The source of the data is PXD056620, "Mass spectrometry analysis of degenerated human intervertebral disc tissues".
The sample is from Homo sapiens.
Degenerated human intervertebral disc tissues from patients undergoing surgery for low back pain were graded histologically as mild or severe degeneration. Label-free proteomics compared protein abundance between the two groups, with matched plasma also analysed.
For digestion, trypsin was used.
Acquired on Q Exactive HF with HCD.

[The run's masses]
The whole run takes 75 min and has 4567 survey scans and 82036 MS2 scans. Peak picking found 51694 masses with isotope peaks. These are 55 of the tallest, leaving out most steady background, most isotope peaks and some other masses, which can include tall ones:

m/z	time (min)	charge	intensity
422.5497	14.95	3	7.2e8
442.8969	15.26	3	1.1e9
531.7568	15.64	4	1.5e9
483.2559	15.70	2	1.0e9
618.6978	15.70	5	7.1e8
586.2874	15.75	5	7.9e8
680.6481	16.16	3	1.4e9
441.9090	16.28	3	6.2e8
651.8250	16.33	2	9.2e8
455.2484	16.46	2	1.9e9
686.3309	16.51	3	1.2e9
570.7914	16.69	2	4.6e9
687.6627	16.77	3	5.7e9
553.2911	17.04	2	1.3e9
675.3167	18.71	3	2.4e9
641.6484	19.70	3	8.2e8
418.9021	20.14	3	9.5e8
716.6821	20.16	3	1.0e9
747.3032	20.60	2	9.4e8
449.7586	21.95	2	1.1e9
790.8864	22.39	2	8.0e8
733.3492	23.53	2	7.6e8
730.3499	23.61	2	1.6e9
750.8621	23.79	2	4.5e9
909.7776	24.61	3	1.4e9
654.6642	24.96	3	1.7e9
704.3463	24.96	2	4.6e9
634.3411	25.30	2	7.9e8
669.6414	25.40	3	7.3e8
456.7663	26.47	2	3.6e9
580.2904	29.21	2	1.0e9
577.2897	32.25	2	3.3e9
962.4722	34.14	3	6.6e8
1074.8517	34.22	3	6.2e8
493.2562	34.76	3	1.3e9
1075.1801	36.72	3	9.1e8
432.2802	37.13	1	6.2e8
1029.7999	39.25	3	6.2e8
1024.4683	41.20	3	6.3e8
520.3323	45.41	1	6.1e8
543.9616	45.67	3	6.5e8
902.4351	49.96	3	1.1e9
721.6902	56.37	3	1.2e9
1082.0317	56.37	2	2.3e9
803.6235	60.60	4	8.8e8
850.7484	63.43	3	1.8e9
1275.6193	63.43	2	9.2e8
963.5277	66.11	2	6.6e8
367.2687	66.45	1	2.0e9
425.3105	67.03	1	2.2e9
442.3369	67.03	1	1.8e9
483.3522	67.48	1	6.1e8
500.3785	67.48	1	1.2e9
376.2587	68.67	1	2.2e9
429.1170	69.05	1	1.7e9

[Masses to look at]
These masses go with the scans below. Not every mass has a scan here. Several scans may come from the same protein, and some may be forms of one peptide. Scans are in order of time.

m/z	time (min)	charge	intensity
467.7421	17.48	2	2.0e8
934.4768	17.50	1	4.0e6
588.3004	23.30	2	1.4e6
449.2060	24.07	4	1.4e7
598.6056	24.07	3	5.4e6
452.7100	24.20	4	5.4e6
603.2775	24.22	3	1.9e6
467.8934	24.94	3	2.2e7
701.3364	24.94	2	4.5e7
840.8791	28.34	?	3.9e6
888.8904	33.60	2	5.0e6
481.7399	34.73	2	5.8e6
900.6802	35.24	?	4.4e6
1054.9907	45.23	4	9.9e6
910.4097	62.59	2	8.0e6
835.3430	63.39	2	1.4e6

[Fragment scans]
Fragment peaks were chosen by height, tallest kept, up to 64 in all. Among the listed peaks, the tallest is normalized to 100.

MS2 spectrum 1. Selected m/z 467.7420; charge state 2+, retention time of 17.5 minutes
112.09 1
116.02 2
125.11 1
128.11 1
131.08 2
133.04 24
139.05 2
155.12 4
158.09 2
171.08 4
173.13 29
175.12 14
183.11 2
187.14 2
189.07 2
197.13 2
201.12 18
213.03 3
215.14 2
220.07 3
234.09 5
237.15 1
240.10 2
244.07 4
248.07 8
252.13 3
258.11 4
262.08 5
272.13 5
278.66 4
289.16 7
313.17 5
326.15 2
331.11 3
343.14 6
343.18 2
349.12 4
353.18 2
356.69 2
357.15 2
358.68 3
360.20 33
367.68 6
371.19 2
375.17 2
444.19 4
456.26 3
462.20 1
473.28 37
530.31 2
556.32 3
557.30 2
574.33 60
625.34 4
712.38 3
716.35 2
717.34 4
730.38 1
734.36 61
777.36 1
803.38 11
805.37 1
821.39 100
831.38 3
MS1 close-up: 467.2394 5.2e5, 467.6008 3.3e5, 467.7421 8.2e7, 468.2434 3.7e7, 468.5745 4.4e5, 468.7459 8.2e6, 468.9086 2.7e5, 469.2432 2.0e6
Peak identities:
mz,ion
175.12,y1 +R
289.16,y2 +N
360.20,y3 +A
473.28,y4 +I
237.15,y4 2+
574.33,y5 +T
734.36,y6 +C(+57.02)
367.68,y6 2+
821.39,y7 +S
201.12,b2 +IS
462.20,b4 +C(+57.02)T
158.09,y1-NH3
272.13,y2-NH3
456.26,y4-NH3
556.32,y5-H2O
557.30,y5-NH3
278.66,y5-H2O 2+
716.35,y6-H2O
717.34,y6-NH3
358.68,y6-H2O 2+
803.38,y7-H2O
183.11,b2-H2O
343.14,b3-H2O
444.19,b4-H2O
173.13,a2
187.14,TI-CO internal
197.13,TI-H2O internal
215.14,TI internal
220.07,SC(+57.02)-CO internal
234.09,C(+57.02)T-CO internal
244.07,C(+57.02)T-H2O internal
248.07,SC(+57.02) internal
262.08,C(+57.02)T internal
331.11,SC(+57.02)T-H2O internal
349.12,SC(+57.02)T internal
375.17,C(+57.02)TI internal
112.09,R-NH3 immonium
133.04,C(cam) immonium
Hits: {"ISC(+57.02)TIANR": 0.99}
From: Fibronectin (FN1, P02751)

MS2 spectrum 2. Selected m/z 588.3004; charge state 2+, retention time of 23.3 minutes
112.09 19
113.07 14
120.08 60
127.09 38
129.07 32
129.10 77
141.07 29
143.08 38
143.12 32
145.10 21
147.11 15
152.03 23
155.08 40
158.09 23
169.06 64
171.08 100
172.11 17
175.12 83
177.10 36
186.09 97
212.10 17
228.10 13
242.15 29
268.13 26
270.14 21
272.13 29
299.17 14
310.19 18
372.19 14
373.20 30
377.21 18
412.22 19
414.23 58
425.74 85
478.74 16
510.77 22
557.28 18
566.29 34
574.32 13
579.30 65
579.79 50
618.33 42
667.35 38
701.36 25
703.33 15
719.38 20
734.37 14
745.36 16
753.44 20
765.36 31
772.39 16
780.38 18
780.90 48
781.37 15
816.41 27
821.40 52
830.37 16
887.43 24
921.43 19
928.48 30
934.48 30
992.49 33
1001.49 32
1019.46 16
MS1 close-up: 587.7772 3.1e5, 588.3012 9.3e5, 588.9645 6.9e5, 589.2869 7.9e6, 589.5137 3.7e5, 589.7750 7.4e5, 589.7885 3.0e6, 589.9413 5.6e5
Against scan 1, this peptide measures about 241.12 Da heavier. The peaks in common include scan 1's y1, y6 and y7. Shifted by that mass: scan 1's b4 to 703.33 (b6 here).
Peak identities:
mz,ion
175.12,y1 +R
734.37,y6
821.40,y7 +S
934.48,y8 +I
703.33,b6
816.41,b7 +I
1001.49,b9 +AN
158.09,y1-NH3
272.13,y2-NH3
579.30,prec-H2O 2+
579.79,prec-NH3 2+
299.17,IAN internal
112.09,R-NH3 immonium
Hits: {"(+27.99)-GRISC(+57.02)TIANR": 0.75, "none of these": 0.25}
From: Fibronectin (FN1, P02751), if the peptide is right

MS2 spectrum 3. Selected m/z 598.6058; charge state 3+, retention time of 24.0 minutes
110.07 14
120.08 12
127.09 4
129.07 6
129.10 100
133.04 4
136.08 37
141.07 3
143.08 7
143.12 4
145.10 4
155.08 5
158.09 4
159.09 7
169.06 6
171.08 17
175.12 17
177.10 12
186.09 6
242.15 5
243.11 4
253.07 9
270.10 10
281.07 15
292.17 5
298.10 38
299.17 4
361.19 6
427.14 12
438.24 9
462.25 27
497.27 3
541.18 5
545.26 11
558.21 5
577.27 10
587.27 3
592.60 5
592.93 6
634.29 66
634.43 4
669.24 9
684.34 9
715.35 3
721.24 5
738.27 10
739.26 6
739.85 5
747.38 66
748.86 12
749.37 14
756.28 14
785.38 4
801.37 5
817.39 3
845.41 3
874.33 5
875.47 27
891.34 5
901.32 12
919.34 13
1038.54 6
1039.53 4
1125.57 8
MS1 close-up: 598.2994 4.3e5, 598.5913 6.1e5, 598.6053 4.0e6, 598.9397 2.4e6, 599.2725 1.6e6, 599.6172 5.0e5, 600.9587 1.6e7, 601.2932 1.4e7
Peak identities:
mz,ion
175.12,y1 +R
462.25,y3 +TW
577.27,y4 +D
634.29,y5 +G
747.38,y6 +I
875.47,y7 +K
438.24,y7 2+
1038.54,y8 +Y
1125.57,y9 +S
684.34,y12 2+ +GGQ
748.86,y13 2+ +E
817.39,y14 2+ +H
545.26,y14 3+
298.10,b2 +C(+57.02)H
427.14,b3 +E
541.18,b5 +GG
669.24,b6 +Q
756.28,b7 +S
919.34,b8 +Y
158.09,y1-NH3
739.85,y13-H2O 2+
738.27,b7-H2O
901.32,b8-H2O
133.04,a1
270.10,a2
891.34,a8
592.60,prec-H2O 3+
592.93,prec-NH3 3+
186.09,GQ internal
243.11,GGQ internal
292.17,YK internal
110.07,H immonium
136.08,Y immonium
159.09,W immonium
749.37,y13 2+ isotope
Hits: {"C(+57.02)HEGGQSYKIGDTWR": 0.99}
From: Fibronectin (FN1, P02751)

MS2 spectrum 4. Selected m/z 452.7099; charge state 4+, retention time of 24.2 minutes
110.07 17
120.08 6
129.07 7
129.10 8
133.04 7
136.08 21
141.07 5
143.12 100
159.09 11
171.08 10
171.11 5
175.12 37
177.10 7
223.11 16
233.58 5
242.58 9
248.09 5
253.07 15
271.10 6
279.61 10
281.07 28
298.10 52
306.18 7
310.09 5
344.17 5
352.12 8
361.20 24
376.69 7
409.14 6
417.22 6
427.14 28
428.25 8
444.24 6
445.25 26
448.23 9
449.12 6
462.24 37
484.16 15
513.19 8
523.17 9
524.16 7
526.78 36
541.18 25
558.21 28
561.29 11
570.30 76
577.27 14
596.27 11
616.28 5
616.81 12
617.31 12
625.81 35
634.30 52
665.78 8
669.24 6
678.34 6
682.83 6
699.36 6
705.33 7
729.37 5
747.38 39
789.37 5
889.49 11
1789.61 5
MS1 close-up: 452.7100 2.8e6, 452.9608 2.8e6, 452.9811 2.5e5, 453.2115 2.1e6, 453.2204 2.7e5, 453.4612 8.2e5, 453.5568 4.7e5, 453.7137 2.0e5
Relative to scan 3, the neutral mass is about 14.01 Da heavier. The peaks in common include scan 3's b3, b5, b6, y1, y3, y4, y5 and y6. Shifted by that mass, divided by the ion's charge: scan 3's y7 to 889.49, y7 2+ to 445.25.
Peak identities:
mz,ion
175.12,y1 +R
361.20,y2 +W
462.24,y3 +T
577.27,y4 +D
634.30,y5 +G
747.38,y6 +I
889.49,y7 +K(+14.02)
445.25,y7 2+
526.78,y8 2+ +Y
570.30,y9 2+ +S
298.10,b2 +C(+57.02)H
427.14,b3 +E
484.16,b4 +G
242.58,b4 2+
541.18,b5 +G
271.10,b5 2+
669.24,b6 +Q
616.28,b11 2+
344.17,y2-NH3
444.24,y3-H2O
729.37,y6-H2O
561.29,y9-H2O 2+
625.81,y10-NH3 2+
682.83,y12-NH3 2+
233.58,b4-H2O 2+
523.17,b5-H2O
133.04,a1
513.19,a5
143.12,IG-CO internal
171.11,IG internal
306.18,YK(+14.02) internal
428.25,K(+14.02)IGD internal
110.07,H immonium
136.08,Y immonium
159.09,W immonium
Hits: {"C(+57.02)HEGGQSYK(+14.02)IGDTWR": 0.90}
From: Fibronectin (FN1, P02751)

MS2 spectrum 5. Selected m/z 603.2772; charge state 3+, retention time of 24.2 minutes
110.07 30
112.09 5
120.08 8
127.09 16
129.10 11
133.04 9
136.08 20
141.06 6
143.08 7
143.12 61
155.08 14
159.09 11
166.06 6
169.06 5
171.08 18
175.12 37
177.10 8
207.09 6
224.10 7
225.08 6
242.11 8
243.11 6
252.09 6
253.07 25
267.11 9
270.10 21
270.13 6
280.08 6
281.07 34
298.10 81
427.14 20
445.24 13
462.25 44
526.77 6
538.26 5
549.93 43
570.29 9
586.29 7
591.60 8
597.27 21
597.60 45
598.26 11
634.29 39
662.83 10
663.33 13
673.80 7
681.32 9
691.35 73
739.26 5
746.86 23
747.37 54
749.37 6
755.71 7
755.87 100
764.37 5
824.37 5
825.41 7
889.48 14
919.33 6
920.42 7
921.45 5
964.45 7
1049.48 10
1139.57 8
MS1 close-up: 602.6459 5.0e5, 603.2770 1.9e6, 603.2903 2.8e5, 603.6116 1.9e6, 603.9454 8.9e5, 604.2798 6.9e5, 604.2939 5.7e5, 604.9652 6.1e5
The same neutral mass as scan 4, in a different charge state and at about the same time. The peaks in common include scan 4's y1, y3, y5, y6, y7, y7 2+, y8 2+ and y9 2+.
Peak identities:
mz,ion
175.12,y1 +R
462.25,y3 +TW
634.29,y5 +GD
747.37,y6 +I
889.48,y7 +K(+14.02)
445.24,y7 2+
526.77,y8 2+ +Y
1139.57,y9 +S
570.29,y9 2+
662.83,y11 2+ +GQ
691.35,y12 2+ +G
755.87,y13 2+ +E
549.93,y14 3+ +H
298.10,b2 +C(+57.02)H
427.14,b3 +E
919.33,b8
673.80,b12 2+
746.86,y13-H2O 2+
280.08,b2-H2O
739.26,b7-NH3
133.04,a1
270.10,a2
597.27,prec-H2O 3+
597.60,prec-NH3 3+
243.11,GGQ internal
267.11,HE internal
110.07,H immonium
112.09,R-NH3 immonium
136.08,Y immonium
159.09,W immonium
663.33,y11 2+ isotope
Hits: {"C(+57.02)HEGGQSYK(+14.02)IGDTWR": 0.90}
From: Fibronectin (FN1, P02751)

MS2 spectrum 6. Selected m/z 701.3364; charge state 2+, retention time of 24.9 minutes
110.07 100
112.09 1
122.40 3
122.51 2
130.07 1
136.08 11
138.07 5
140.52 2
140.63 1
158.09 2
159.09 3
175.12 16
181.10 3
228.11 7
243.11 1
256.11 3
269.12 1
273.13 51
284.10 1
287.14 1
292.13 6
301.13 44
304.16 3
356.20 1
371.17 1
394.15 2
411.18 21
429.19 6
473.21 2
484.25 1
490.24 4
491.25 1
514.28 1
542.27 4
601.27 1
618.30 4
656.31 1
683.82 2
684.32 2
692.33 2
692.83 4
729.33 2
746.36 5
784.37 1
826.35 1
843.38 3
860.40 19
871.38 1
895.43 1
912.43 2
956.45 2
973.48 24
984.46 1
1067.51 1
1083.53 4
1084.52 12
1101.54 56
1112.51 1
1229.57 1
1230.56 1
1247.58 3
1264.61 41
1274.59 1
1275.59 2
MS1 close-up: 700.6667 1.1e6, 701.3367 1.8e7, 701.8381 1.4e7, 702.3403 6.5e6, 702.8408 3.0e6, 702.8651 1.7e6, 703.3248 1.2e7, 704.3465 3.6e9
Peak identities:
mz,ion
175.12,y1 +R
304.16,y2 +E
490.24,y3 +W
618.30,y4 +Q
746.36,y5 +Q
860.40,y6 +N
973.48,y7 +I
1101.54,y8 +Q
1264.61,y9 +Y
301.13,b2 +HY
429.19,b3 +Q
542.27,b4 +I
656.31,b5 +N
784.37,b6 +Q
912.43,b7 +Q
158.09,y1-NH3
287.14,y2-NH3
473.21,y3-NH3
601.27,y4-NH3
729.33,y5-NH3
843.38,y6-NH3
956.45,y7-NH3
1083.53,y8-H2O
1084.52,y8-NH3
1247.58,y9-NH3
411.18,b3-H2O
273.13,a2
514.28,a4
692.33,prec-H2O 2+
243.11,NQ internal
292.13,YQ internal
356.20,QIN internal
371.17,NQQ internal
484.25,QINQ internal
110.07,H immonium
112.09,R-NH3 immonium
136.08,Y immonium
159.09,W immonium
Hits: {"HYQINQQWER": 0.99}
From: Fibronectin (FN1, P02751)

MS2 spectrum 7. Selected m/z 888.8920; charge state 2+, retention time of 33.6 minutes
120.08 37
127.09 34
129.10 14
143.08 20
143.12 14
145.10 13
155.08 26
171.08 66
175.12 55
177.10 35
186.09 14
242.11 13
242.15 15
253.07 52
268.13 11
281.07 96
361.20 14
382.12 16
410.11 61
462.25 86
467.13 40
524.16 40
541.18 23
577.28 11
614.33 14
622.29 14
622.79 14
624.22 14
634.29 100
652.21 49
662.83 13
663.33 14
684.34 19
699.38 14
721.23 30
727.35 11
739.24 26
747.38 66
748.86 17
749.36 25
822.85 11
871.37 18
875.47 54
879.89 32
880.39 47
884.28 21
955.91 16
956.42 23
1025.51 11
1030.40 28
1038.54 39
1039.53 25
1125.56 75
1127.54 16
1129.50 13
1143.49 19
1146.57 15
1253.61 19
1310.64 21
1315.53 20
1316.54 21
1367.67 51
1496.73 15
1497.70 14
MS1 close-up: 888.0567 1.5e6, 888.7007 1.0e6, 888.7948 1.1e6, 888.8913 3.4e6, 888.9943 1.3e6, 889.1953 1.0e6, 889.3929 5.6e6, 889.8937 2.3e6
Against scan 3, this peptide measures about 17.03 Da lighter. The peaks in common include scan 3's y4, y5, y6, y7, y8, y9, y12 2+ and y13 2+. Moved by the same mass: that scan's b2 to 281.07, b3 to 410.11, b5 to 524.16, b6 to 652.21, b7 to 739.24.
Peak identities:
mz,ion
175.12,y1 +R
361.20,y2 +W
462.25,y3 +T
577.28,y4 +D
634.29,y5 +G
747.38,y6 +I
875.47,y7 +K
1038.54,y8 +Y
1125.56,y9 +S
1253.61,y10 +Q
1310.64,y11 +G
1367.67,y12 +G
684.34,y12 2+
1496.73,y13 +E
748.86,y13 2+
281.07,b2 +C(+39.99)H
410.11,b3 +E
467.13,b4 +G
524.16,b5 +G
652.21,b6 +Q
739.24,b7 +S
1030.40,b9 +YK
1143.49,b10 +I
1315.53,b12 +GD
721.23,b7-H2O
253.07,a2
382.12,a3
624.22,a6
879.89,prec-H2O 2+
880.39,prec-NH3 2+
186.09,GQ internal
749.36,y13 2+ isotope
1316.54,b12 isotope
Hits: {"C(+39.99)HEGGQSYKIGDTWR": 0.75, "none of these": 0.25}
From: Fibronectin (FN1, P02751), if the peptide is right

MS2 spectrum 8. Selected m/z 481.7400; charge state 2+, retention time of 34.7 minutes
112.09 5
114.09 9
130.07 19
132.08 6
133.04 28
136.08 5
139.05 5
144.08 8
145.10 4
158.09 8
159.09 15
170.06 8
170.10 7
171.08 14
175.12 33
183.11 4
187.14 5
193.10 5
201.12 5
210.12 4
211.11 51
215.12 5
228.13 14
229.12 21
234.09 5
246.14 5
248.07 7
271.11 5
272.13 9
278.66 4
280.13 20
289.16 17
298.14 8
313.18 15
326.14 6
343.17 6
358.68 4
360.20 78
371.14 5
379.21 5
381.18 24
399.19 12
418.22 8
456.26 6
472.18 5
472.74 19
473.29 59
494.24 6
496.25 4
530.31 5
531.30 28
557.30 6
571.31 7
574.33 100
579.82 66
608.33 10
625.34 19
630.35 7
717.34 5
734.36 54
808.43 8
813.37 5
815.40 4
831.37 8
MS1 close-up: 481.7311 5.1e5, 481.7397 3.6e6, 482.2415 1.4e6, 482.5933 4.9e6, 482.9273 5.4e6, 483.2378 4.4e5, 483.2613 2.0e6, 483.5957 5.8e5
Relative to scan 1, this peptide measures about 28.00 Da heavier. Shared peaks include that scan's y1, y2, y3, y4, y5 and y6. Shifted by that mass: that scan's b2 to 229.12.
Peak identities:
mz,ion
175.12,y1 +R
289.16,y2 +N
360.20,y3 +A
473.29,y4 +I
574.33,y5 +T
734.36,y6 +C(+57.02)
229.12,b2 +(+27.99)-IS
158.09,y1-NH3
272.13,y2-NH3
343.17,y3-NH3
456.26,y4-NH3
557.30,y5-NH3
278.66,y5-H2O 2+
717.34,y6-NH3
358.68,y6-H2O 2+
211.11,b2-H2O
371.14,b3-H2O
472.18,b4-H2O
114.09,a1
201.12,a2
472.74,prec-H2O 2+
248.07,SC(+57.02) internal
112.09,R-NH3 immonium
133.04,C(cam) immonium
Hits: {"(+27.99)-ISC(+57.02)TIANR": 0.90}
From: Fibronectin (FN1, P02751)

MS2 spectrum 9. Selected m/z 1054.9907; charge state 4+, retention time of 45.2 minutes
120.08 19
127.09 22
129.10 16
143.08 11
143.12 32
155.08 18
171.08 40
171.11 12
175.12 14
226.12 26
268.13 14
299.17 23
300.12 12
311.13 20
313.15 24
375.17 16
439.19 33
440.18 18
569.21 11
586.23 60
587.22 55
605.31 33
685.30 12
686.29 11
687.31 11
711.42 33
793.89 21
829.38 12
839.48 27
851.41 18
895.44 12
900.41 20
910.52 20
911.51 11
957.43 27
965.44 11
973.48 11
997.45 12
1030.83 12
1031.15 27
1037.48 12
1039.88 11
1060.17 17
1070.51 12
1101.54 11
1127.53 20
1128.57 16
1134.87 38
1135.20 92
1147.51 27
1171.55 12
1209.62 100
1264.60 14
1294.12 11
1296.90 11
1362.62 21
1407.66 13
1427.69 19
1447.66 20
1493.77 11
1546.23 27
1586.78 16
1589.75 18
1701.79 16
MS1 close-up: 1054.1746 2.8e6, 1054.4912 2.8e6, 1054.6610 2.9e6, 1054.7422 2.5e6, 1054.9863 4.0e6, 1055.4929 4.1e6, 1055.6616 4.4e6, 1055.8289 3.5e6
Peak identities:
mz,ion
175.12,y1 +R
973.48,y7
1101.54,y8 +Q
1264.60,y9 +Y
1586.78,y12 +GKH
793.89,y12 2+
1701.79,y13 +N(+0.98)
851.41,y13 2+
1147.51,y18 2+
1362.62,y22 2+
1447.66,y24 2+ +AV
965.44,y24 3+
1030.83,y26 3+ +PV
1134.87,y29 3+ +PQS
687.31,b6
1127.53,b10
1493.77,b14
900.41,y14-NH3 2+
311.13,b3-H2O
439.19,b4-H2O
440.18,b4-NH3
313.15,PQS internal
1031.15,y26 3+ isotope
1135.20,y29 3+ isotope
Hits: {"Q(+0.98)AQQMVQPQSPVAVSQSKPGC(+57.02)YDN(+0.98)GKHYQINQQWER": 0.40, "QAQQ(+0.98)MVQPQSPVAVSQSKPGC(+57.02)YDN(+0.98)GKHYQINQQWER": 0.30, "QAQ(+0.98)QMVQPQSPVAVSQSKPGC(+57.02)YDN(+0.98)GKHYQINQQWER": 0.15, "none of these": 0.15}
The peaks do not settle the modification site.
From: Fibronectin (FN1, P02751)

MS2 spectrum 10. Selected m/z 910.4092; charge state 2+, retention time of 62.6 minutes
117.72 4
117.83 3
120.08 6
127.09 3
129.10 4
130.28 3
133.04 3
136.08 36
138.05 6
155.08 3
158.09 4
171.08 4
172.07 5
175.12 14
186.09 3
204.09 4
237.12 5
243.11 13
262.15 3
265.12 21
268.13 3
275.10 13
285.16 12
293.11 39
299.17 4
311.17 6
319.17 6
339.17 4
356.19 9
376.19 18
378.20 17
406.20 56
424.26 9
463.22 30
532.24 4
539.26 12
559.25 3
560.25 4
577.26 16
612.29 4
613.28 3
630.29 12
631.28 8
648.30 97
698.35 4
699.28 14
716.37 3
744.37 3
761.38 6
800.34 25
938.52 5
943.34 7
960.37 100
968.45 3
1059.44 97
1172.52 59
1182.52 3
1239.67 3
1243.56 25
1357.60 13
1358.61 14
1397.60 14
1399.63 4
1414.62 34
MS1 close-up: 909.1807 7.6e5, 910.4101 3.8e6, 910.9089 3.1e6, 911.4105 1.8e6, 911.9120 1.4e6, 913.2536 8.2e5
Peak identities:
mz,ion
175.12,y1 +R
262.15,y2 +S
319.17,y3 +G
376.19,y4 +G
539.26,y5 +Y
699.28,y6 +C(+57.02)
800.34,y7 +T
960.37,y8 +C(+57.02)
1059.44,y9 +V
1172.52,y10 +L
1243.56,y11 +A
1357.60,y12 +N
1414.62,y13 +G
293.11,b2 +(+27.99)-TY
406.20,b3 +L
463.22,b4 +G
577.26,b5 +N
648.30,b6 +A
761.38,b7 +L
158.09,y1-NH3
943.34,y8-NH3
613.28,y11-H2O 2+
1397.60,y13-NH3
275.10,b2-H2O
559.25,b5-H2O
630.29,b6-H2O
265.12,a2
378.20,a3
172.07,GN internal
186.09,NA internal
243.11,GNA internal
285.16,LGN internal
299.17,NAL internal
356.19,LGNA internal
133.04,C(cam) immonium
136.08,Y immonium
1358.61,y12 isotope
Hits: {"(+27.99)-TYLGNALVC(+57.02)TC(+57.02)YGGSR": 0.90}
From: Fibronectin (FN1, P02751)

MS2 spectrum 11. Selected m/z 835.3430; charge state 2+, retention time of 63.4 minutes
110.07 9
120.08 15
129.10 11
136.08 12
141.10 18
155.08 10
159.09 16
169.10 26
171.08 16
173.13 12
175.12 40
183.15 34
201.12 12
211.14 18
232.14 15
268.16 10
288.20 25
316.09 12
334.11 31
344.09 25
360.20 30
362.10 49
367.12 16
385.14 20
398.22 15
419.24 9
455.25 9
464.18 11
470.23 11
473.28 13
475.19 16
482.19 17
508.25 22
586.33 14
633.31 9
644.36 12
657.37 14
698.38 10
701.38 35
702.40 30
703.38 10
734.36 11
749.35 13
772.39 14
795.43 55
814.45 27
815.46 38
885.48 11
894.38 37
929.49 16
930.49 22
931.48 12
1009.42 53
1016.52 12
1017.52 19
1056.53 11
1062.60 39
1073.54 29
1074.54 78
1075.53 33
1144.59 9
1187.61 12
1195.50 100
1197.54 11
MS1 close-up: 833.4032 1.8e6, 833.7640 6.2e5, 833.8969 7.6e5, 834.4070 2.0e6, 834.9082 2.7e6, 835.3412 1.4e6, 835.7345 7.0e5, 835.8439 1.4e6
Peak identities:
mz,ion
175.12,y1 +R
232.14,y2 +G
360.20,y4 +GA
473.28,y5 +I
633.31,y6 +C(+57.02)
734.36,y7 +T
894.38,y8 +C(+57.02)
1009.42,y9 +D
1195.50,y10 +W
362.10,b3 +(+27.99)-DSM
475.19,b4 +I
344.09,b3-H2O
334.11,a3
159.09,W immonium
Hits: {"(+27.99)-DSMIWDC(+57.02)TC(+57.02)IGAGR": 0.80, "none of these": 0.20}
From: Fibronectin (FN1, P02751), if the peptide is right

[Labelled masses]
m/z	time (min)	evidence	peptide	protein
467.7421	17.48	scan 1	ISC(+57.02)TIANR	FN1
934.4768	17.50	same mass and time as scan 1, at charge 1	ISC(+57.02)TIANR	FN1
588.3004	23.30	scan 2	(+27.99)-GRISC(+57.02)TIANR (uncertain)	FN1, if the peptide is right
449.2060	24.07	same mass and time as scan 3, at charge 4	C(+57.02)HEGGQSYKIGDTWR	FN1
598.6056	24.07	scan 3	C(+57.02)HEGGQSYKIGDTWR	FN1
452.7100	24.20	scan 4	C(+57.02)HEGGQSYK(+14.02)IGDTWR	FN1
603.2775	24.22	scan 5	C(+57.02)HEGGQSYK(+14.02)IGDTWR	FN1
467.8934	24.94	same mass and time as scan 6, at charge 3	HYQINQQWER	FN1
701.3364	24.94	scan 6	HYQINQQWER	FN1
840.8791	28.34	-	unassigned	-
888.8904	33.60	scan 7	C(+39.99)HEGGQSYKIGDTWR (uncertain)	FN1, if the peptide is right
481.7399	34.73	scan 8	(+27.99)-ISC(+57.02)TIANR	FN1
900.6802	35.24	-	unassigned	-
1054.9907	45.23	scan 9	Q(+0.98)AQQMVQPQSPVAVSQSKPGC(+57.02)YDN(+0.98)GKHYQINQQWER (site uncertain)	FN1
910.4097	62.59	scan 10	(+27.99)-TYLGNALVC(+57.02)TC(+57.02)YGGSR	FN1
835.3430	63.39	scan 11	(+27.99)-DSMIWDC(+57.02)TC(+57.02)IGAGR (uncertain)	FN1, if the peptide is right

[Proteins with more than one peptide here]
- Scans 1, 3, 4, 5, 6, 8, 9 and 10: 5 peptides of Fibronectin (FN1, P02751). These scans cover residues 32-83 and 133-155 of its 2477 residues. Scans 2, 7 and 11 may belong here too.